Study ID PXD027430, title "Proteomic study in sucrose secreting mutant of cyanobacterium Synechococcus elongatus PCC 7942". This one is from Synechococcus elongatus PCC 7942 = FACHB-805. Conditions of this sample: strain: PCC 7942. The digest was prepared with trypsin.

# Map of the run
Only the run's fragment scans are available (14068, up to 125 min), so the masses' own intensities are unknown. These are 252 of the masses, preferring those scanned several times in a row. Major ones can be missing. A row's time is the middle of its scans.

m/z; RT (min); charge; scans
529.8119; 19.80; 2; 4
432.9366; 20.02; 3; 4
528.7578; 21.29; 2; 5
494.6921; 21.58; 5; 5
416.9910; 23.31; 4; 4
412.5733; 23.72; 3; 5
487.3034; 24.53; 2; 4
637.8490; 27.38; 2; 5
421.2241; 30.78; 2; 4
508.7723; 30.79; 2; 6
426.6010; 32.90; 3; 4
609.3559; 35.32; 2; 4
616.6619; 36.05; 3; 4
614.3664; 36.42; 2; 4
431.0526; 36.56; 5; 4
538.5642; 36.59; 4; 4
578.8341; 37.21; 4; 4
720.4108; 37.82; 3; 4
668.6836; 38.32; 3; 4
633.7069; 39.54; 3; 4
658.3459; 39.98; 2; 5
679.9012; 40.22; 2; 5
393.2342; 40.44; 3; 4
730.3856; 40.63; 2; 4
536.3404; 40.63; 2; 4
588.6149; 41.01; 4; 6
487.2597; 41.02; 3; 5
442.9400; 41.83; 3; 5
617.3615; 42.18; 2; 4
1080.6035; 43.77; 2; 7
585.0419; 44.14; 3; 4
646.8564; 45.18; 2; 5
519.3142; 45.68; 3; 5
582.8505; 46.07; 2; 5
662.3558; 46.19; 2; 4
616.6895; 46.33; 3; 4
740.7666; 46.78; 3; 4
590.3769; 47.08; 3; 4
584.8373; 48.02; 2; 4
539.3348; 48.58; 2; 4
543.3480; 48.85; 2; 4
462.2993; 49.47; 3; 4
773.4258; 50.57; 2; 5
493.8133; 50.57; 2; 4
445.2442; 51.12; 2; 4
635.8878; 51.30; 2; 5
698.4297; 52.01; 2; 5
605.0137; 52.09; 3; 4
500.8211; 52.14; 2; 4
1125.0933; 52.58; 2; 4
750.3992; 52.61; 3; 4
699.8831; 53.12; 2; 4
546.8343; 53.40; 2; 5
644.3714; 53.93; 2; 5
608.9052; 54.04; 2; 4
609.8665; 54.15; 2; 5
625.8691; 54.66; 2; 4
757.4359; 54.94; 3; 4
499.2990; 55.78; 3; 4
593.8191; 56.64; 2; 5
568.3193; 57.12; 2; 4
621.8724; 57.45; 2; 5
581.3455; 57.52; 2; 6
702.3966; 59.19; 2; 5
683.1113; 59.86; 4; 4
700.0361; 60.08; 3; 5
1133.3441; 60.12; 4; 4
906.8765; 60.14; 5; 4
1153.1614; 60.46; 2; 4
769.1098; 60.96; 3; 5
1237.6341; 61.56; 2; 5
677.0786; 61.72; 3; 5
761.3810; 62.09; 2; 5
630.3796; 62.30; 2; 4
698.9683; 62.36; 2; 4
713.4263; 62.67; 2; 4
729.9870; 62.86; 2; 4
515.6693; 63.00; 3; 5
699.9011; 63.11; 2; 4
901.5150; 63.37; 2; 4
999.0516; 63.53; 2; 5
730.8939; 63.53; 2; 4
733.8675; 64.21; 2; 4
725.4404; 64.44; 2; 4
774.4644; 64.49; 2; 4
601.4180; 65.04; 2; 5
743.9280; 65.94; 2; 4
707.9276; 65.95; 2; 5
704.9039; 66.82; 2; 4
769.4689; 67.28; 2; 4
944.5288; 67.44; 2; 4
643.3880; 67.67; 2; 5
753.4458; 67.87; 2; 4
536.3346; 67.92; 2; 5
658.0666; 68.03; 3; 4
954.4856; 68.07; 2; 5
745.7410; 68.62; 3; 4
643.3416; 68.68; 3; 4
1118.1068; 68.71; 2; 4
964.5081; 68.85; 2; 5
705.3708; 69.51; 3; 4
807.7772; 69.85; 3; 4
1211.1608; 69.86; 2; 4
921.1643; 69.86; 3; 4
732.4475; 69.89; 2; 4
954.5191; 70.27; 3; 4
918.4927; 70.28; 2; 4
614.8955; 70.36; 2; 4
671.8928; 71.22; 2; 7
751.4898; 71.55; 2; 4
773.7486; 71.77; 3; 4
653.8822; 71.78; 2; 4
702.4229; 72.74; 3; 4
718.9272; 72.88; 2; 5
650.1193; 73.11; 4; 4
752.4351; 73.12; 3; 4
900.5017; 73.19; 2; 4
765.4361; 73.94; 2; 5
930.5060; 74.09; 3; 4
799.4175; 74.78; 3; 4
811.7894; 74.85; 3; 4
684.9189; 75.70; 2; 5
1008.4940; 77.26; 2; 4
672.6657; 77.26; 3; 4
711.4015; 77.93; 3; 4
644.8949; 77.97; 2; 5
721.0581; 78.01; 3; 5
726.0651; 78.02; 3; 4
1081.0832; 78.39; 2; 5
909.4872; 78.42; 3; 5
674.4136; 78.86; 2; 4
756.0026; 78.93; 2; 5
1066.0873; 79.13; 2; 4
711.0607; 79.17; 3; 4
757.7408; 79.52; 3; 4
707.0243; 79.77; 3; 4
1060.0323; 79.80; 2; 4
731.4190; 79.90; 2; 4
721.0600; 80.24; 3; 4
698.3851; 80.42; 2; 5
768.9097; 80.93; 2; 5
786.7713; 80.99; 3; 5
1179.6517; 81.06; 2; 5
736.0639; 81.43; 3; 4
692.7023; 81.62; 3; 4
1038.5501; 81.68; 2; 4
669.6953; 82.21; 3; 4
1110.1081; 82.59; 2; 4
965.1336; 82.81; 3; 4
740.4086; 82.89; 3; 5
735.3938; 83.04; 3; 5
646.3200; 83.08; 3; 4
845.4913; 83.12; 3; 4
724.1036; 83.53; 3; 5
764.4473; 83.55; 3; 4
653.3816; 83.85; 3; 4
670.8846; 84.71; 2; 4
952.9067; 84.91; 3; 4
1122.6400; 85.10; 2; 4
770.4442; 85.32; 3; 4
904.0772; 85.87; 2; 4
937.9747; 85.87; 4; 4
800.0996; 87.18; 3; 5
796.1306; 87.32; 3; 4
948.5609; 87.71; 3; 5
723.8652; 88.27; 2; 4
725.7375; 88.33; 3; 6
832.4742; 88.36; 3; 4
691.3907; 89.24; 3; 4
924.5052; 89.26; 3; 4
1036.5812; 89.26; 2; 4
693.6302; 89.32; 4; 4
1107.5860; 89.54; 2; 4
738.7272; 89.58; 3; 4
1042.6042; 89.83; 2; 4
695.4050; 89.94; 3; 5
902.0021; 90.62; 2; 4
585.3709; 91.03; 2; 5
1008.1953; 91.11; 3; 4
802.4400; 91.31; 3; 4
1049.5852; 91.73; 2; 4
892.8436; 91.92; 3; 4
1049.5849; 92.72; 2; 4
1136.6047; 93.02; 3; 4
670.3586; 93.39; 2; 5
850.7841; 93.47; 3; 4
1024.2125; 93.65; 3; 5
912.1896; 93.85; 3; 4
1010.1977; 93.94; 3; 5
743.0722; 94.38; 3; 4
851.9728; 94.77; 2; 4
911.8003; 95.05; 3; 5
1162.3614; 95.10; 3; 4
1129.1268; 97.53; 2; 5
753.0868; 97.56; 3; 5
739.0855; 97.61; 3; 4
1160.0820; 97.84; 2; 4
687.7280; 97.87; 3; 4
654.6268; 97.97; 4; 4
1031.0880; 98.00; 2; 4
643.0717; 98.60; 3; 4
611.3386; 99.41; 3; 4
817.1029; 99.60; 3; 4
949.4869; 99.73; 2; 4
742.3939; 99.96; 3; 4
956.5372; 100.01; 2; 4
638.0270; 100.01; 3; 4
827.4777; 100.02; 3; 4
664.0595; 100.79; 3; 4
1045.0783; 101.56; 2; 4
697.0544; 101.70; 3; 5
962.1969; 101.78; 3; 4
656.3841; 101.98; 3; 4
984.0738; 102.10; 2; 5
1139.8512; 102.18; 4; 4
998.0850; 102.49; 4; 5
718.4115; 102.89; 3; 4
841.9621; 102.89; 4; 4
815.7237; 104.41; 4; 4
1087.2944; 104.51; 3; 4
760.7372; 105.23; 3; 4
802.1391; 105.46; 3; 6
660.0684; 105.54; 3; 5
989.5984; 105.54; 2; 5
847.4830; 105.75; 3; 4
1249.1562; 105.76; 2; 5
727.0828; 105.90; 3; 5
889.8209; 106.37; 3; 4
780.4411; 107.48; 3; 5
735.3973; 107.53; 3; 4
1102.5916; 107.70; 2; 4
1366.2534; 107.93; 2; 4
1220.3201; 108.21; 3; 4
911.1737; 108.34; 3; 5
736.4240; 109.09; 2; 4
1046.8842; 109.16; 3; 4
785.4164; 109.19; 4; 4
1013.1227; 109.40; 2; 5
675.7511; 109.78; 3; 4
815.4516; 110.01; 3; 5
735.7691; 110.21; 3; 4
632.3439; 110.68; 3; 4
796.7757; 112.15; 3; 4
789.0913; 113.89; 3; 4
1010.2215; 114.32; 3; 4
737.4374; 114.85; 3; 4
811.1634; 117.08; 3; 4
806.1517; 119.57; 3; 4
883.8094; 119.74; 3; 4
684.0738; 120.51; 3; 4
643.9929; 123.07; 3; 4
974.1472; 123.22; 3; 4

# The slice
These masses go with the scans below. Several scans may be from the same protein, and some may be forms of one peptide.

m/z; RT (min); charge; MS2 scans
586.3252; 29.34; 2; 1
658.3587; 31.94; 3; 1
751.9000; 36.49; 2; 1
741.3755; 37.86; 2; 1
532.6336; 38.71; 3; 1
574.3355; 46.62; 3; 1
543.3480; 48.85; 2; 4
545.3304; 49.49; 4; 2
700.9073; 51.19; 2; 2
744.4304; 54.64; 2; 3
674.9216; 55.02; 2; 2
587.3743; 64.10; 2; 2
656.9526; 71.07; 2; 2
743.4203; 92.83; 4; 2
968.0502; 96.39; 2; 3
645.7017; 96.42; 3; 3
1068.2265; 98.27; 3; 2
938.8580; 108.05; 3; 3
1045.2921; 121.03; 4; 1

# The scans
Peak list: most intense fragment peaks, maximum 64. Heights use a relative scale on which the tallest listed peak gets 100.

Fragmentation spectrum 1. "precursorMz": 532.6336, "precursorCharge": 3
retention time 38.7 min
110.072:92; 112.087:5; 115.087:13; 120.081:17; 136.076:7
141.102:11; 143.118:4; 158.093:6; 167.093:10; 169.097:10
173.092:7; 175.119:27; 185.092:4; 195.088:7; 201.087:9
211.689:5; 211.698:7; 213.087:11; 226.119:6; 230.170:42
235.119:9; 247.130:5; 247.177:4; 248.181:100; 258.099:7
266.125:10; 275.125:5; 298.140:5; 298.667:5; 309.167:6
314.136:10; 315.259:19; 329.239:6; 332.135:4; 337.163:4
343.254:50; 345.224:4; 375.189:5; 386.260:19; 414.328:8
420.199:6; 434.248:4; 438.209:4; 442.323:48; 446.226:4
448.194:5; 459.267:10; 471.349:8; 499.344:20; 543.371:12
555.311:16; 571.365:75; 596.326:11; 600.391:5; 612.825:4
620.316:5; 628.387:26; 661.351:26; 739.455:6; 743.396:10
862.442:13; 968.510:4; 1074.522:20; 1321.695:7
Peptide call: (tmt)-VGIEPQFHNGLR [99%]
Fragment matches:
ion	m/z
y1	175.119
y3	345.224
y4	459.267
y5	596.326
y5^2+	298.667
y6	743.396
y8	968.510
b1	329.239
b2	386.260
b3	499.344
b4	628.387
y1-NH3	158.093
a3	471.349
a4	600.391
Imm-H	110.072
Imm-R-NH3	112.087
Imm-F	120.081
cleaved tag	230.170

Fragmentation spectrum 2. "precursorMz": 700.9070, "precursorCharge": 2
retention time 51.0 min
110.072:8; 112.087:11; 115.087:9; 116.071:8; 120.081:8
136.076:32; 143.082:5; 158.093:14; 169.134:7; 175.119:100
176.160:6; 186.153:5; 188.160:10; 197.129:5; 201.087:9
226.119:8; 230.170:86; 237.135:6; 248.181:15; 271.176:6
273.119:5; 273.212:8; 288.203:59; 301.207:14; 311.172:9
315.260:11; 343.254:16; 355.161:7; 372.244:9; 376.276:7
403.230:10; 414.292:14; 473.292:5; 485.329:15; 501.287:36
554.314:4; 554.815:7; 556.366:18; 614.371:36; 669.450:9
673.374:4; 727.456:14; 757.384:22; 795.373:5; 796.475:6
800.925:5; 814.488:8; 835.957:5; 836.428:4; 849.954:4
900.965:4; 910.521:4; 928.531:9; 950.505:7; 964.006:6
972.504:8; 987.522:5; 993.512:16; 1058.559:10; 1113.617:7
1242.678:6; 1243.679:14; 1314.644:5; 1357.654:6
Peptide call: (tmt)-LAAALTNNDLR [99%]
Fragment matches:
ion	m/z
y1	175.119
y2	288.203
y3	403.230
y9	987.522
y10	1058.559
b1	343.254
b2	414.292
b3	485.329
b4	556.366
b5	669.450
b9	1113.617
y1-NH3	158.093
y2-NH3	271.176
a1	315.260
Imm-R-NH3	112.087
cleaved tag	230.170
Probable second peptide in the scan: (tmt)-AAELLSNYPRPQEIDR, 3+, precursor 701.05. Ions: b2 372.244, b3 501.287, b4 614.371, b5 727.456, y6 757.384, b6 814.488, b7 928.531

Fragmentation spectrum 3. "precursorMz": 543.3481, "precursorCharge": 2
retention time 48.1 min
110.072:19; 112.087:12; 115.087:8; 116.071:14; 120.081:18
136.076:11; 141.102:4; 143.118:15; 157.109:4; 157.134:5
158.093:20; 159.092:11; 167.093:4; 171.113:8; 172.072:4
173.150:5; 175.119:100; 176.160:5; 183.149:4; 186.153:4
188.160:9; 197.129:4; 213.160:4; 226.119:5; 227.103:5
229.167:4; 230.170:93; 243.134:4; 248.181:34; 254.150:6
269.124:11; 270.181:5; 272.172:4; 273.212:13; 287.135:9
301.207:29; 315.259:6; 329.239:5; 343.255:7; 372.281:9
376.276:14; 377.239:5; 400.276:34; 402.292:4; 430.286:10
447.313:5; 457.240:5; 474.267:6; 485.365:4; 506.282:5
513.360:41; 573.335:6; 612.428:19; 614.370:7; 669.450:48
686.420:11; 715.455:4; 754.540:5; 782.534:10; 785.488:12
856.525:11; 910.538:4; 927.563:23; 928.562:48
Peptide call: (tmt)-AVLVGLER [99%]
Fragment matches:
ion	m/z
y1	175.119
y4	474.267
y5	573.335
y6	686.420
y7	785.488
b1	301.207
b2	400.276
b3	513.360
b4	612.428
b5	669.450
b6	782.534
y1-H2O	157.109
y1-NH3	158.093
y2-NH3	287.135
y4-NH3	457.240
a1	273.212
a2	372.281
a3	485.365
a6	754.540
int. GL-CO	143.118
int. GL	171.113
int. VL	213.160
int. LE	243.134
int. LVG	270.181
Imm-R-NH3	112.087
cleaved tag	230.170

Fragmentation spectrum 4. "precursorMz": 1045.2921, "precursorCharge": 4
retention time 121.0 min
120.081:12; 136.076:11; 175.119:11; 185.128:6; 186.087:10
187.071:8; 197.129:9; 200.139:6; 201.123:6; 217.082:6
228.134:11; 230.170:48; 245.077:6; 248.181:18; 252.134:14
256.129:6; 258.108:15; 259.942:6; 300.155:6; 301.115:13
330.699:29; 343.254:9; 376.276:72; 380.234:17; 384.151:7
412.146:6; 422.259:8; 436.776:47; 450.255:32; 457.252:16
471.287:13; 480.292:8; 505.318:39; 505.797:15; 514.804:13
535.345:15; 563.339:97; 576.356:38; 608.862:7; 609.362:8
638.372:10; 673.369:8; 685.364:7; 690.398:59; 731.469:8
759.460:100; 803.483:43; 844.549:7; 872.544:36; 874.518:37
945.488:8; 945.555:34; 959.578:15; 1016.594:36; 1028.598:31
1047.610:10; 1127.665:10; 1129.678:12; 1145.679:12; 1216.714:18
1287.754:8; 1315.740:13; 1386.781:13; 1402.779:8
Peptide call: (tmt)-GYIPVISSVAADENGQSFNINADTVAGEIAAALNAEK(tmt) [99%]
Fragment matches:
ion	m/z
y1	376.276
y2	505.318
y3	576.356
y4	690.398
y5	803.483
y6	874.518
y7	945.555
y8	1016.594
y9	1129.678
y11	1315.740
y12	1386.781
b2	450.255
b3	563.339
b5	759.460
b6	872.544
b7	959.578
b9	1145.679
b10	1216.714
b11	1287.754
b12	1402.779
y4-NH3	673.369
b8-H2O	1028.598
b9-H2O	1127.665
a2	422.259
a3	535.345
a5	731.469
a6	844.549
int. IA	185.128
int. GQ	186.087
int. AD	187.071
int. PV	197.129
int. NI-CO	200.139
int. IS	201.123
int. DT	217.082
int. NI	228.134
int. DE	245.077
int. AAD	258.108
int. GEI	300.155
int. ENG	301.115
Imm-F	120.081
Imm-Y	136.076
cleaved tag	230.170

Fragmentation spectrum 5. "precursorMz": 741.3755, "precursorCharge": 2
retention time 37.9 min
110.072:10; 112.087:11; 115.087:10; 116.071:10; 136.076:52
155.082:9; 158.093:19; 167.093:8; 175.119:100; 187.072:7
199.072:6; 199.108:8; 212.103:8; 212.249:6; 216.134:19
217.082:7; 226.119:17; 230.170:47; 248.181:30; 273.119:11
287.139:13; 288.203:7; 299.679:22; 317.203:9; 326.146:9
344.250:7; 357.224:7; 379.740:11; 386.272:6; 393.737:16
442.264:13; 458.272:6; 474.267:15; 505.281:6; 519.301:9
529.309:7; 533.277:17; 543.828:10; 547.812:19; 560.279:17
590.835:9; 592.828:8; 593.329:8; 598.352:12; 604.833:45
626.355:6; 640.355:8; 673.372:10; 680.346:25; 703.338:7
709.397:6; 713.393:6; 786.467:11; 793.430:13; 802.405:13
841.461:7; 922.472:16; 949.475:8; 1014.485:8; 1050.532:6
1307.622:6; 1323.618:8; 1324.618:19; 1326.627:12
Peptide call: (tmt)-SSEFIEAGAADR [99%]
Fragment matches:
ion	m/z
y1	175.119
y6	560.279
y8	802.405
y9	949.475
b1	317.203
b3	533.277
b4	680.346
b5	793.430
b6	922.472
b8	1050.532
b11	1307.622
y1-NH3	158.093
y2-NH3	273.119
a3	505.281
Imm-R-NH3	112.087
cleaved tag	230.170

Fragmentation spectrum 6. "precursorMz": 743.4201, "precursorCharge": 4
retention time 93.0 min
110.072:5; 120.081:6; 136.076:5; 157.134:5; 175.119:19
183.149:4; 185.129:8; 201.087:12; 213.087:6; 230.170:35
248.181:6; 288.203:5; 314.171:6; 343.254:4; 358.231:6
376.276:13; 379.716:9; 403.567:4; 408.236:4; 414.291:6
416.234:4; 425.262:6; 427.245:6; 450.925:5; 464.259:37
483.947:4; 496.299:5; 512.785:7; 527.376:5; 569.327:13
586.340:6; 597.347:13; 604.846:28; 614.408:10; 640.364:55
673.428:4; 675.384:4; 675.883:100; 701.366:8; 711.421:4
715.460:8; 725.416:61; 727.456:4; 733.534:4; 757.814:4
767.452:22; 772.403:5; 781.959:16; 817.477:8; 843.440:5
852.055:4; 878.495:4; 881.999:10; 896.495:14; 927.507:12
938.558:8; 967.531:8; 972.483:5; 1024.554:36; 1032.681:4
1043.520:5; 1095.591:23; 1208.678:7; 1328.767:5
Peptide call: (tmt)-RTVEPDPIAAAVLAELAGAEGITAHLR [99%]
Fragment matches:
ion	m/z
y1	175.119
y2	288.203
y3	425.262
y4	496.299
y5	597.347
y7	767.452
y8	896.495
y9	967.531
y11	1095.591
y12^3+	403.567
b6	927.507
b6^2+	464.259
b7	1024.554
b7^2+	512.785
b8^2+	569.327
b9	1208.678
b9^2+	604.846
b10^2+	640.364
b11^2+	675.883
b12^2+	725.416
b13^2+	781.959
b14^2+	817.477
b15^2+	881.999
y3-NH3	408.236
int. IA-CO	157.134
int. IA	185.129
int. AE	201.087
int. PD	213.087
int. LAE	314.171
Imm-H	110.072
cleaved tag	230.170

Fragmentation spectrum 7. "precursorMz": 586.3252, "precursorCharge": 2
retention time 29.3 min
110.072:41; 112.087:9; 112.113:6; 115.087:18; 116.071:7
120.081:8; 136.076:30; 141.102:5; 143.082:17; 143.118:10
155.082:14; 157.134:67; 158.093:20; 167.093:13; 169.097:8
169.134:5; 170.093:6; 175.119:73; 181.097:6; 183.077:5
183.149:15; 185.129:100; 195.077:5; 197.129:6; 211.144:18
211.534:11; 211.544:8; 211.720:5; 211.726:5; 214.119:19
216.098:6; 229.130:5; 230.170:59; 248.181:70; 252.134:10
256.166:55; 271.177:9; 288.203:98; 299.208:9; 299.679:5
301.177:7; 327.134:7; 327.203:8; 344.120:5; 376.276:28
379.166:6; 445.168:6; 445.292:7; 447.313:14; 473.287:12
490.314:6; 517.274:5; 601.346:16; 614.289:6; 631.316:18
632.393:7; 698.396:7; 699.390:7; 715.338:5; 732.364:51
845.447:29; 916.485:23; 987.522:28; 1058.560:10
Relative to scan 2, this peptide measures about 229.16 Da lighter. Shared peaks include scan 2's y1, y2, y9 and y10. Shifted by that mass: scan 2's b2 to 185.129, b3 to 256.166, b4 to 327.203.
Peptide call: LAAALTNNDLR [99%]
Fragment matches:
ion	m/z
y1	175.119
y2	288.203
y4	517.274
y5	631.316
y6	732.364
y7	845.447
y8	916.485
y9	987.522
y10	1058.560
b2	185.129
b3	256.166
b4	327.203
y1-NH3	158.093
y2-NH3	271.177
y5-NH3	614.289
y6-NH3	715.338
a2	157.134
a4	299.208
int. AA-CO	115.087
int. AA	143.082
int. AAA	214.119
int. TN	216.098
int. NND	344.120
int. TNND	445.168
Imm-R-NH3	112.087

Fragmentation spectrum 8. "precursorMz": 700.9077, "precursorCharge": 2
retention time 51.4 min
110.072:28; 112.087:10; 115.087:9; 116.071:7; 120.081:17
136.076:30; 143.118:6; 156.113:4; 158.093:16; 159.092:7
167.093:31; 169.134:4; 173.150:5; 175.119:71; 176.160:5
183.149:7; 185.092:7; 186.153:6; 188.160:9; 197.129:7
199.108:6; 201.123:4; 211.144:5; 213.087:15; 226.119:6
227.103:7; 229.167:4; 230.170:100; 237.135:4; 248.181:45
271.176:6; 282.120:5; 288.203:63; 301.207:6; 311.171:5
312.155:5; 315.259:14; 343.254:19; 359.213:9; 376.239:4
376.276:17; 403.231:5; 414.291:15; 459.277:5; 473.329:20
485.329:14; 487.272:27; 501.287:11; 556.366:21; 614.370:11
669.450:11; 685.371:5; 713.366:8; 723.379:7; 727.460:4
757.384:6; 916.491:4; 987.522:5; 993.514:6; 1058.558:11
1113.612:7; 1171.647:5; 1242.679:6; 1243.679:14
The same precursor as scan 2 and at about the same time. Recurring here: scan 2's b4, b5, b9, y1, y2, y3, y9 and y10.
Peptide call: (tmt)-LAAALTNNDLR [99%]
Fragment matches:
ion	m/z
y1	175.119
y2	288.203
y3	403.231
y8	916.491
y9	987.522
y10	1058.558
b1	343.254
b2	414.291
b3	485.329
b4	556.366
b5	669.450
b9	1113.612
y1-NH3	158.093
y2-NH3	271.176
a1	315.259
Imm-R-NH3	112.087
cleaved tag	230.170
Probable second peptide in the scan: (tmt)-AAELLSNYPRPQEIDR, 3+, precursor 701.05. Ions: b3 501.287, b4 614.370, b5 727.460, y6 757.384

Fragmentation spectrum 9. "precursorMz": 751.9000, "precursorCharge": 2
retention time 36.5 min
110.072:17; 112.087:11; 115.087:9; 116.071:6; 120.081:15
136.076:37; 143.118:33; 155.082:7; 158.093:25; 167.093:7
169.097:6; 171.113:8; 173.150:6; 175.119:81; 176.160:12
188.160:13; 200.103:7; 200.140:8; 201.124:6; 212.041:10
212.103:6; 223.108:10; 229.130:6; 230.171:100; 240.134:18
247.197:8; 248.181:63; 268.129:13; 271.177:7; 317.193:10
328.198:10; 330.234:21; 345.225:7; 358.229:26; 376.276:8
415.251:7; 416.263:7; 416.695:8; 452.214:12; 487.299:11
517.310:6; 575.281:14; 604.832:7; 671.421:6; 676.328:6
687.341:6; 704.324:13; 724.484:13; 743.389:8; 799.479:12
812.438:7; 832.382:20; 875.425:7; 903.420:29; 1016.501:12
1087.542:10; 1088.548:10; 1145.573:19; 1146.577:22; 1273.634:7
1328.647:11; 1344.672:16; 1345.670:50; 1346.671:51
Peptide call: (tmt)-QGC(cam)EQAIAAGLR [99%]
Fragment matches:
ion	m/z
y1	175.119
y3	345.225
y4	416.263
y5	487.299
y7	671.421
y8	799.479
y10	1088.548
y11	1145.573
b1	358.229
b2	415.251
b3	575.281
b4	704.324
b5	832.382
b6	903.420
b7	1016.501
b8	1087.542
y1-NH3	158.093
y2-NH3	271.177
y3-NH3	328.198
a1	330.234
a4	676.328
a6	875.425
prec-NH3^2+	743.389
int. AAG	200.103
Imm-R-NH3	112.087
cleaved tag	230.171
y11 iso1	1146.577

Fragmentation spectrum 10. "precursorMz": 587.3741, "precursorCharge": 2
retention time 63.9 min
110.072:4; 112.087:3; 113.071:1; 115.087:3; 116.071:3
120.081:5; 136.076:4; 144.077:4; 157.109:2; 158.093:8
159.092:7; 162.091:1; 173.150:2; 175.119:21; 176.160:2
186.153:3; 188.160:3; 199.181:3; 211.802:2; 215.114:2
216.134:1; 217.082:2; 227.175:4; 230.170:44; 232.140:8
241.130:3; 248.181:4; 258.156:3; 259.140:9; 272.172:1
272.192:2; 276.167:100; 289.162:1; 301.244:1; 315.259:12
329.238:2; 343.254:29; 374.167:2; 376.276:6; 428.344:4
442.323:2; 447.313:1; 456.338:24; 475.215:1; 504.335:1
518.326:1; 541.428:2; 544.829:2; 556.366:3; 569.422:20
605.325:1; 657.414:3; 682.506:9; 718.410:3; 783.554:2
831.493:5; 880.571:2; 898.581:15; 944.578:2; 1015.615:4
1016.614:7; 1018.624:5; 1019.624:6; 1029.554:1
Peptide call: (tmt)-LILLTDTR [99%]
Fragment matches:
ion	m/z
y1	175.119
y2	276.167
y5	605.325
y6	718.410
y7	831.493
b1	343.254
b2	456.338
b3	569.422
b4	682.506
b5	783.554
b6	898.581
y1-H2O	157.109
y1-NH3	158.093
y2-H2O	258.156
y2-NH3	259.140
y3-NH3	374.167
y4-NH3	475.215
b6-H2O	880.571
a1	315.259
a2	428.344
a3	541.428
int. IL-CO	199.181
int. TD	217.082
int. IL	227.175
Imm-R-NH3	112.087
cleaved tag	230.170

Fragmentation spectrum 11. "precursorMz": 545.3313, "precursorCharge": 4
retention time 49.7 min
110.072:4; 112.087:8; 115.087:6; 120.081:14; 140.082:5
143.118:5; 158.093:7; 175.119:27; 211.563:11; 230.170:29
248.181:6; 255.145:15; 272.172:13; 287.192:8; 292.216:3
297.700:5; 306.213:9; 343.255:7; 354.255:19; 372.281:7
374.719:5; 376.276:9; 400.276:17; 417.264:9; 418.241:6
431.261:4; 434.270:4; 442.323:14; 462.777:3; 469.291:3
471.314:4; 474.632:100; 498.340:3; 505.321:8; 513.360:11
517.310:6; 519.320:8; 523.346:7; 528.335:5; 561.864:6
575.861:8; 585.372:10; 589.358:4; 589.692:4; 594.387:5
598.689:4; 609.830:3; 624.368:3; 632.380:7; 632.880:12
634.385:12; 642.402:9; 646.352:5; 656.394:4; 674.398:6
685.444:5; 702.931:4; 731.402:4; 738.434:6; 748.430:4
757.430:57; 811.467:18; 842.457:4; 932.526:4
Peptide call: (tmt)-GILEDPK(tmt)RPESLIPR [99%]
Fragment matches:
ion	m/z
y1	175.119
y2	272.172
y4	498.340
y5	585.372
y7	811.467
y10^3+	474.632
b1	287.192
b2	400.276
b3	513.360
b4	642.402
b5	757.430
b12^3+	598.689
y1-NH3	158.093
y2-NH3	255.145
y10-NH3^2+	702.931
a2	372.281
Imm-R-NH3	112.087
cleaved tag	230.170

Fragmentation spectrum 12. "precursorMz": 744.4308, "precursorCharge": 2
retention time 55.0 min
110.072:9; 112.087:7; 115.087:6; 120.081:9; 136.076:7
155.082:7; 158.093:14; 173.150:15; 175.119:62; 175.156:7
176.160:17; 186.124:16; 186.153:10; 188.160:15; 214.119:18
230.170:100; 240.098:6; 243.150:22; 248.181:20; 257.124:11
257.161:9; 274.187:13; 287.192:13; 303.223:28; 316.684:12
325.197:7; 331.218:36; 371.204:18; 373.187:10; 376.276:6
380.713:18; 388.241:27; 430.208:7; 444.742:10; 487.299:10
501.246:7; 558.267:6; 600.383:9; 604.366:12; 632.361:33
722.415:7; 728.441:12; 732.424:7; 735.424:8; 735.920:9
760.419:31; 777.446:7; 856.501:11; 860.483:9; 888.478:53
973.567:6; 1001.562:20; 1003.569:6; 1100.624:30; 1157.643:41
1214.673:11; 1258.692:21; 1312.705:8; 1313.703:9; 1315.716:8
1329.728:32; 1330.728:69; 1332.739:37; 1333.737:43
Peptide call: (tmt)-TGPFQQIVNVR [99%]
Fragment matches:
ion	m/z
y1	175.119
y2	274.187
y4	487.299
y5	600.383
y6	728.441
y7	856.501
y8	1003.569
y10	1157.643
b1	331.218
b2	388.241
b4	632.361
b5	760.419
b6	888.478
b7	1001.562
b8	1100.624
b9	1214.673
y1-NH3	158.093
y2-NH3	257.161
y3-NH3	371.204
a1	303.223
a4	604.366
a5	732.424
a6	860.483
a7	973.567
prec-H2O^2+	735.424
prec-NH3^2+	735.920
int. GP	155.082
int. VN-CO	186.124
int. VN	214.119
int. QQ	257.124
int. PFQ	373.187
int. GPFQ	430.208
int. PFQQ	501.246
Imm-R-NH3	112.087
Imm-F	120.081
cleaved tag	230.170

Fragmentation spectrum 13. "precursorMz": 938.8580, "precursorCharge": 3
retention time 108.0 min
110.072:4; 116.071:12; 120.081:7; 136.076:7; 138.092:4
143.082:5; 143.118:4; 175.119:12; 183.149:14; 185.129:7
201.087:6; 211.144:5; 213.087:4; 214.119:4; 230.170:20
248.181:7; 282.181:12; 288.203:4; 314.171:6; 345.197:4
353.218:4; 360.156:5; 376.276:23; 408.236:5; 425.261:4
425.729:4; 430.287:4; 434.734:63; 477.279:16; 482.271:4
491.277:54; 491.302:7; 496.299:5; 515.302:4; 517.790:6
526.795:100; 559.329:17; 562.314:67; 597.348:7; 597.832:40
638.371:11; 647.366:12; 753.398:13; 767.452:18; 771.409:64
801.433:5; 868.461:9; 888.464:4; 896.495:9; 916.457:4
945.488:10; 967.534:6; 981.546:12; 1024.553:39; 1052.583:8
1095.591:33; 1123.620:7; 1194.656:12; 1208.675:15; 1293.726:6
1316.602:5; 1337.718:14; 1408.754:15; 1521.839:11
Relative to scan 6, this peptide measures about 156.10 Da lighter. Shared peaks include that scan's y2, y3, y4, y5, y7, y8, y9 and y11. Shifted by that mass: that scan's b6 to 771.409 (b5 here), b7 to 868.461 (b6 here), b9 to 1052.583 (b8 here).
Peptide call: (tmt)-TVEPDPIAAAVLAELAGAEGITAHLR [99%]
Fragment matches:
ion	m/z
y1	175.119
y2	288.203
y3	425.261
y4	496.299
y5	597.348
y7	767.452
y8	896.495
y9	967.534
y10	1024.553
y11	1095.591
y12	1208.675
y13	1337.718
y14	1408.754
y15	1521.839
b2	430.287
b3	559.329
b5	771.409
b6	868.461
b7	981.546
b8	1052.583
b9	1123.620
b10	1194.656
b11	1293.726
y3-NH3	408.236
b4-H2O	638.371
b5-H2O	753.398
int. AAA	214.119
int. PIA	282.181
int. LAE	314.171
int. PIAA	353.218
Imm-H	110.072
cleaved tag	230.170

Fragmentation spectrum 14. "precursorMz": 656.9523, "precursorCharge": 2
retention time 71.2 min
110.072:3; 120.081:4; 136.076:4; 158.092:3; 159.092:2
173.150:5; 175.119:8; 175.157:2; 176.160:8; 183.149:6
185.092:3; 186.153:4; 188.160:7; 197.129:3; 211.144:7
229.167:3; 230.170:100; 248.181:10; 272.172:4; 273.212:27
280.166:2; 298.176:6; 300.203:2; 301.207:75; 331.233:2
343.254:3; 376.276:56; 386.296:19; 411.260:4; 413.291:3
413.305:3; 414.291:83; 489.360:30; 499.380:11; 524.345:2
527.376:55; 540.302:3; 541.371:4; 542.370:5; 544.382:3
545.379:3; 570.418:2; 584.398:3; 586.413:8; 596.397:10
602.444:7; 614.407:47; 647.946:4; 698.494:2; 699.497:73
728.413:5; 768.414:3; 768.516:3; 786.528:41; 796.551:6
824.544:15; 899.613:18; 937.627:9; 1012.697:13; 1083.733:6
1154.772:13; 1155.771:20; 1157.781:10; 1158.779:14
Peptide call: (tmt)-ALLSPLLK(tmt) [99%]
Fragment matches:
ion	m/z
y1	376.276
y2	489.360
y3	602.444
y4	699.497
y5	786.528
y6	899.613
y7	1012.697
b1	301.207
b2	414.291
b3	527.376
b4	614.407
b6	824.544
b7	937.627
y5-H2O	768.516
b4-H2O	596.397
a1	273.212
a2	386.296
a3	499.380
a4	586.413
a6	796.551
prec-H2O^2+	647.946
int. PL-CO	183.149
int. SP	185.092
int. PL	211.144
int. LSP-H2O	280.166
int. LSP	298.176
int. LLSP	411.260
cleaved tag	230.170

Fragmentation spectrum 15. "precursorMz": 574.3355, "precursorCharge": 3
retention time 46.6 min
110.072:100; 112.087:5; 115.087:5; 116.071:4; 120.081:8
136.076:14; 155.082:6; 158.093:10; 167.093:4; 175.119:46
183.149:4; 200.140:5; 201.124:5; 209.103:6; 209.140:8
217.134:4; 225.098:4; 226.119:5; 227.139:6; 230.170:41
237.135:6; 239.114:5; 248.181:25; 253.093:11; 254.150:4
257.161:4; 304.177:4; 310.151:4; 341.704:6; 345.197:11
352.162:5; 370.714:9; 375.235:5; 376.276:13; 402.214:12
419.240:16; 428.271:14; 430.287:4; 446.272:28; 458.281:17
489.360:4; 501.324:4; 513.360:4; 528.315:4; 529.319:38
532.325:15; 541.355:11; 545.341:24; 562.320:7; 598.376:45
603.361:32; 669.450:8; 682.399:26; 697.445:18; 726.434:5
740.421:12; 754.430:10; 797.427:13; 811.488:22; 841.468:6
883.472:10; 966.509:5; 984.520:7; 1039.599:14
Peptide call: (tmt)-PTLGVNIDHVATVR [99%]
Fragment matches:
ion	m/z
y1	175.119
y3	375.235
y4	446.272
y5	545.341
y6	682.399
y6^2+	341.704
y7	797.427
y10^2+	562.320
b2	428.271
b3	541.355
b4	598.376
b5	697.445
b6	811.488
b8	1039.599
y1-NH3	158.093
y2-NH3	257.161
y5-NH3	528.315
a3	513.360
a5	669.450
int. TV	201.124
int. HV-CO	209.140
int. DH-CO	225.098
int. HV	237.135
int. DH	253.093
int. DHV	352.162
Imm-H	110.072
Imm-R-NH3	112.087
cleaved tag	230.170
Probable second peptide in the scan: (tmt)-DLAPGAETHALPFR, 3+, precursor 575.32. Ions: y3 419.240, b2 458.281, b3 529.319, y4 532.325, y5 603.361, y6 740.421, b6 754.430, y7 841.468, b7 883.472, b8 984.520

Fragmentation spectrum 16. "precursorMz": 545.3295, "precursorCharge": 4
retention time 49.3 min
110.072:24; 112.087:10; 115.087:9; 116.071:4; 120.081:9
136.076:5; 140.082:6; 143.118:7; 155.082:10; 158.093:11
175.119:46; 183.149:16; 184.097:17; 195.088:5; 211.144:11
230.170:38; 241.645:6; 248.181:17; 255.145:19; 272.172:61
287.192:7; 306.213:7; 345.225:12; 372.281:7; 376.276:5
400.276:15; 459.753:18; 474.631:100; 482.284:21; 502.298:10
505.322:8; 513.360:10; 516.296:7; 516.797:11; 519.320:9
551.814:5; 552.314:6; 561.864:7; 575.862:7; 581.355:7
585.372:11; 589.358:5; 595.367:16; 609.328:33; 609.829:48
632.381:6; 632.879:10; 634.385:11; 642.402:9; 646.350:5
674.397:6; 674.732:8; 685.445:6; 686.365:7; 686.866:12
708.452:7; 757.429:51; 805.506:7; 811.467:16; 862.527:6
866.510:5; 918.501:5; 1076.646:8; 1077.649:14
Same precursor as scan 11 and at about the same time. The peaks in common include that scan's b3, b4, b5, y1, y2, y5, y7 and y10^3+.
Peptide call: (tmt)-GILEDPK(tmt)RPESLIPR [99%]
Fragment matches:
ion	m/z
y1	175.119
y2	272.172
y5	585.372
y7	811.467
y10^3+	474.631
b1	287.192
b2	400.276
b3	513.360
b4	642.402
b5	757.429
y1-NH3	158.093
y2-NH3	255.145
a2	372.281
Imm-R-NH3	112.087
cleaved tag	230.170
Probable second peptide in the scan: (tmt)-RGYGPTGIADPGPLLHGLR, 4+, precursor 544.81. Ions: y3 345.225, y4 482.284, y5 595.367, y6 708.452, y7 805.506, y8 862.527, b7 918.501

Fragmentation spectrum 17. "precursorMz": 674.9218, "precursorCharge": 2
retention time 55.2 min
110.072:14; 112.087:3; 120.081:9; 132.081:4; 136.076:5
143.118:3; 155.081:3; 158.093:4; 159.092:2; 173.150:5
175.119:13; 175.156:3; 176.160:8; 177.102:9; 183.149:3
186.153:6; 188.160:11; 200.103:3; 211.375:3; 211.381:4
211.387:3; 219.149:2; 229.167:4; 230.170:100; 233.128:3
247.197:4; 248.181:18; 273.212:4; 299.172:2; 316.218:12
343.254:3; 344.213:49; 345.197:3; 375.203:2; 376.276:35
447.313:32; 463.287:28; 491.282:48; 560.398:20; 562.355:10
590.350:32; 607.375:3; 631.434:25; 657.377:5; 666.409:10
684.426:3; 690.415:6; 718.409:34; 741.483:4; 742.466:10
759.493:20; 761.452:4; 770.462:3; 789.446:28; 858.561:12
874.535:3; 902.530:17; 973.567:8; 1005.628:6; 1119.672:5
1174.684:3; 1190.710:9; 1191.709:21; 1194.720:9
Peptide call: (tmt)-NFVQALAK(tmt) [99%]
Fragment matches:
ion	m/z
y1	376.276
y2	447.313
y3	560.398
y4	631.434
y4^2+	316.218
y5	759.493
y6	858.561
y7	1005.628
b1	344.213
b2	491.282
b3	590.350
b4	718.409
b5	789.446
b6	902.530
b7	973.567
y5-NH3	742.466
a2	463.287
a3	562.355
a4	690.415
a5	761.452
a6	874.535
prec-NH3^2+	666.409
int. QA	200.103
int. VQA	299.172
int. FVQ	375.203
Imm-F	120.081
cleaved tag	230.170

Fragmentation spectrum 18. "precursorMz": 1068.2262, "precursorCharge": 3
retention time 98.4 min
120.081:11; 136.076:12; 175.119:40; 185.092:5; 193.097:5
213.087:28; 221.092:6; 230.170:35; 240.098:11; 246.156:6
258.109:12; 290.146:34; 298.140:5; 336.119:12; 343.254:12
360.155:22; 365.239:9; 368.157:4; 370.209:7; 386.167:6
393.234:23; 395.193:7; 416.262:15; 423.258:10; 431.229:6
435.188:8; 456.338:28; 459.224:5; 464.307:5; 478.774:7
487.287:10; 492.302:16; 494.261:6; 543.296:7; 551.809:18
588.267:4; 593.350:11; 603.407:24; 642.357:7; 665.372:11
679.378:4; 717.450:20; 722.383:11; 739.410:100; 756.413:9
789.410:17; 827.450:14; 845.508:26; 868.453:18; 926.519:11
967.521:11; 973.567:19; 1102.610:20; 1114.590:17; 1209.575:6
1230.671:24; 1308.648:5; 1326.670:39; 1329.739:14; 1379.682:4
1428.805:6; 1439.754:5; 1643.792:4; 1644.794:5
Peptide call: (tmt)-LLFNQQEQVVGYDLPDFVEPPEAVAR [99%]
Fragment matches:
ion	m/z
y1	175.119
y2	246.156
y4	416.262
y6	642.357
y7	739.410
y7^2+	370.209
y8	868.453
y9	967.521
y10	1114.590
y12	1326.670
y13	1439.754
b1	343.254
b2	456.338
b3	603.407
b4	717.450
b5	845.508
b6	973.567
b7	1102.610
b8	1230.671
b9	1329.739
b10	1428.805
y7-NH3	722.383
y12-H2O	1308.648
int. PD-CO	185.092
int. GY-CO	193.097
int. PD	213.087
int. GY	221.092
int. QE-H2O	240.098
int. QE	258.109
int. PEA	298.140
int. GYD	336.119
int. PDF	360.155
int. QQE-H2O	368.157
int. QQE	386.167
int. PPEA	395.193
int. VGYD	435.188
int. PDFV	459.224
int. PPEAV	494.261
int. PDFVE	588.267
Imm-F	120.081
Imm-Y	136.076
cleaved tag	230.170
Probable second peptide in the scan: (tmt)-YVTYAVFTGDASILDDR, 2+, precursor 1068.04. Ions: y2 290.146, b2 492.302, b3 593.350, b4 756.413, y7 789.410, b5 827.450, b6 926.519, y11 1209.575, y13 1379.682, y15 1643.792

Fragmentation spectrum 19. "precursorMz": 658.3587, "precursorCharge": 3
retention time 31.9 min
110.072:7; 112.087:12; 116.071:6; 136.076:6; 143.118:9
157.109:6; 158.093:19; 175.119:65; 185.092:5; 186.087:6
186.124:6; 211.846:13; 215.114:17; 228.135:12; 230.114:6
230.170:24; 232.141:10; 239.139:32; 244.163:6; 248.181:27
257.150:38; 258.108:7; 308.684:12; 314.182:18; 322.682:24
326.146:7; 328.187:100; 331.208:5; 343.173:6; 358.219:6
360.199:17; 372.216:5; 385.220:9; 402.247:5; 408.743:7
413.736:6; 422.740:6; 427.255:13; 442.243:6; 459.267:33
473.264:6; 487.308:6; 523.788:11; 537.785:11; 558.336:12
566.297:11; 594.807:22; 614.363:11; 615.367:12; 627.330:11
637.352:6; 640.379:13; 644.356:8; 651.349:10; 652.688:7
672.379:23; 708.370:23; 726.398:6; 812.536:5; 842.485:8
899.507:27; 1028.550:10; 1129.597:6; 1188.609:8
Peptide call: (tmt)-REEVTTEGGLNVVGQR [99%]
Fragment matches:
ion	m/z
y1	175.119
y3	360.199
y4	459.267
y5	558.336
y6	672.379
y8	842.485
y9	899.507
y10	1028.550
y11	1129.597
b3	644.356
b3^2+	322.682
b4^2+	372.216
b5^2+	422.740
b6^2+	473.264
b7^2+	537.785
b8^2+	566.297
b9	1188.609
b9^2+	594.807
b10^2+	651.349
b11^2+	708.370
y1-H2O	157.109
y1-NH3	158.093
y3-NH3	343.173
y4-NH3	442.243
b3-NH3	627.330
b4-NH3	726.398
b5-H2O^2+	413.736
prec-NH3^3+	652.688
int. GQ	186.087
int. LN	228.135
Imm-R-NH3	112.087
cleaved tag	230.170

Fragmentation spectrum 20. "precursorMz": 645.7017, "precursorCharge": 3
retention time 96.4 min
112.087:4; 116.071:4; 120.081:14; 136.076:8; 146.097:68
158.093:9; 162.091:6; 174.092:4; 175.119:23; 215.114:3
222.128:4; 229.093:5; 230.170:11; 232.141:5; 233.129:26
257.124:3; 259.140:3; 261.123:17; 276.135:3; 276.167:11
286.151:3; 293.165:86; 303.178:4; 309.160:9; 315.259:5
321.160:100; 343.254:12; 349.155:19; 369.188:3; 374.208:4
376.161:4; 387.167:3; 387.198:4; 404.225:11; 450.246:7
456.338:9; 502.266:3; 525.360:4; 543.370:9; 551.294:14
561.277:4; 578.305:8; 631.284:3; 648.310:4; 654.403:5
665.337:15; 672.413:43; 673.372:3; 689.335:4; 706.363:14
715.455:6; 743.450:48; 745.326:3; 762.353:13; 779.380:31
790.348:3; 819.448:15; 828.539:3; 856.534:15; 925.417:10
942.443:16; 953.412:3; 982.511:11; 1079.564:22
Peptide call: (tmt)-ILSEALPYLQQFAGR [99%]
Fragment matches:
ion	m/z
y1	175.119
y2	232.141
y3	303.178
y4	450.246
y5	578.305
y6	706.363
y7	819.448
y8	982.511
y9	1079.564
b1	343.254
b2	456.338
b3	543.370
b4	672.413
b5	743.450
b6	856.534
y1-NH3	158.093
y2-NH3	215.114
y3-NH3	286.151
y5-NH3	561.277
y6-NH3	689.335
b3-H2O	525.360
b4-H2O	654.403
a1	315.259
a5	715.455
a6	828.539
int. FAG	276.135
int. LPY	374.208
int. PYLQ	502.266
Imm-R-NH3	112.087
Imm-F	120.081
Imm-Y	136.076
cleaved tag	230.170

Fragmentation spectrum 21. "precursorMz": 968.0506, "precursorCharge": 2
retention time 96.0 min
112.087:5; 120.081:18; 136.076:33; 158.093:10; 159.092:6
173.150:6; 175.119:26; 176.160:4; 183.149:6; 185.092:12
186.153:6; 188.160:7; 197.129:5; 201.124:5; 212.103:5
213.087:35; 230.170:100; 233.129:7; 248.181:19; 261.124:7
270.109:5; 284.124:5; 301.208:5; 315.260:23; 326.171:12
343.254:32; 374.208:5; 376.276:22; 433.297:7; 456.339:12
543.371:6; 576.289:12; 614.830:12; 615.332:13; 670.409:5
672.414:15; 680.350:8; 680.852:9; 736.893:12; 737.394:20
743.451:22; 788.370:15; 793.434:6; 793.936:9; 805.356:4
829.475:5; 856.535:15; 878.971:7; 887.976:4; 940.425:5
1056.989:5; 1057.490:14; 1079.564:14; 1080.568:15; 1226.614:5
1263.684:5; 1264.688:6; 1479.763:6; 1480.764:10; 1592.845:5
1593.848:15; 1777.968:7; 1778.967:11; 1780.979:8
Same neutral mass as scan 20, in a different charge state and at about the same time. The peaks in common include that scan's b1, b2, b3, b4, b5, b6, y1 and y9.
Peptide call: (tmt)-ILSEALPYLQQFAGR [99%]
Fragment matches:
ion	m/z
y1	175.119
y9	1079.564
y11	1263.684
y13	1479.763
y14	1592.845
b1	343.254
b2	456.339
b3	543.371
b4	672.414
b5	743.451
b6	856.535
y1-NH3	158.093
a1	315.260
int. LPY	374.208
Imm-R-NH3	112.087
Imm-F	120.081
Imm-Y	136.076
cleaved tag	230.170
y9 iso1	1080.568
y11 iso1	1264.688
y13 iso1	1480.764

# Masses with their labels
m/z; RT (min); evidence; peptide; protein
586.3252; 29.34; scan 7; LAAALTNNDLR; DUF3887 domain-containing protein (Q31QP4)
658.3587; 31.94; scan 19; (tmt)-REEVTTEGGLNVVGQR; pdxJ
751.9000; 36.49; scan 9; (tmt)-QGC(cam)EQAIAAGLR; pdxJ
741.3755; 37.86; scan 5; (tmt)-SSEFIEAGAADR; argB
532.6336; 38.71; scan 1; (tmt)-VGIEPQFHNGLR; argB
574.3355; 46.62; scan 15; (tmt)-PTLGVNIDHVATVR; pdxJ
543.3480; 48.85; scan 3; (tmt)-AVLVGLER; pdxJ
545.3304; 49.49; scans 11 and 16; (tmt)-GILEDPK(tmt)RPESLIPR; argB
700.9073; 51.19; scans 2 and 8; (tmt)-LAAALTNNDLR; DUF3887 domain-containing protein (Q31QP4)
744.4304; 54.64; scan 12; (tmt)-TGPFQQIVNVR; DUF3887 domain-containing protein (Q31QP4)
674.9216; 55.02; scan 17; (tmt)-NFVQALAK(tmt); DUF3887 domain-containing protein (Q31QP4)
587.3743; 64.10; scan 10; (tmt)-LILLTDTR; argB
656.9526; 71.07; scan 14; (tmt)-ALLSPLLK(tmt); DUF3887 domain-containing protein (Q31QP4)
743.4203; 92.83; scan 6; (tmt)-RTVEPDPIAAAVLAELAGAEGITAHLR; pdxJ
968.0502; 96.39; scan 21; (tmt)-ILSEALPYLQQFAGR; argB
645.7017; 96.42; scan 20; (tmt)-ILSEALPYLQQFAGR; argB
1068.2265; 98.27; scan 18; (tmt)-LLFNQQEQVVGYDLPDFVEPPEAVAR; DUF3887 domain-containing protein (Q31QP4)
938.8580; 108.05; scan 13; (tmt)-TVEPDPIAAAVLAELAGAEGITAHLR; pdxJ
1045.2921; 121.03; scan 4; (tmt)-GYIPVISSVAADENGQSFNINADTVAGEIAAALNAEK(tmt); argB

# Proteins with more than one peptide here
- Scans 1, 4, 5, 10, 11, 16, 20 and 21: 6 peptides of Acetylglutamate kinase (argB, Q6V1L5). These scans cover residues 2-13, 16-30, 81-92 and 167-226 of its 301 residues.
- Scans 2, 7, 8, 12, 14, 17 and 18: 5 peptides of DUF3887 domain-containing protein (Synpcc7942_0593, Q31QP4). These scans cover residues 72-82, 127-160, 168-175 and 194-204 of its 250 residues.
- Scans 3, 6, 9, 13, 15 and 19: 6 peptides of Pyridoxine 5'-phosphate synthase (pdxJ, Q8KPR0). These scans cover residues 2-15, 19-45, 96-111, 175-186 and 220-227 of its 240 residues.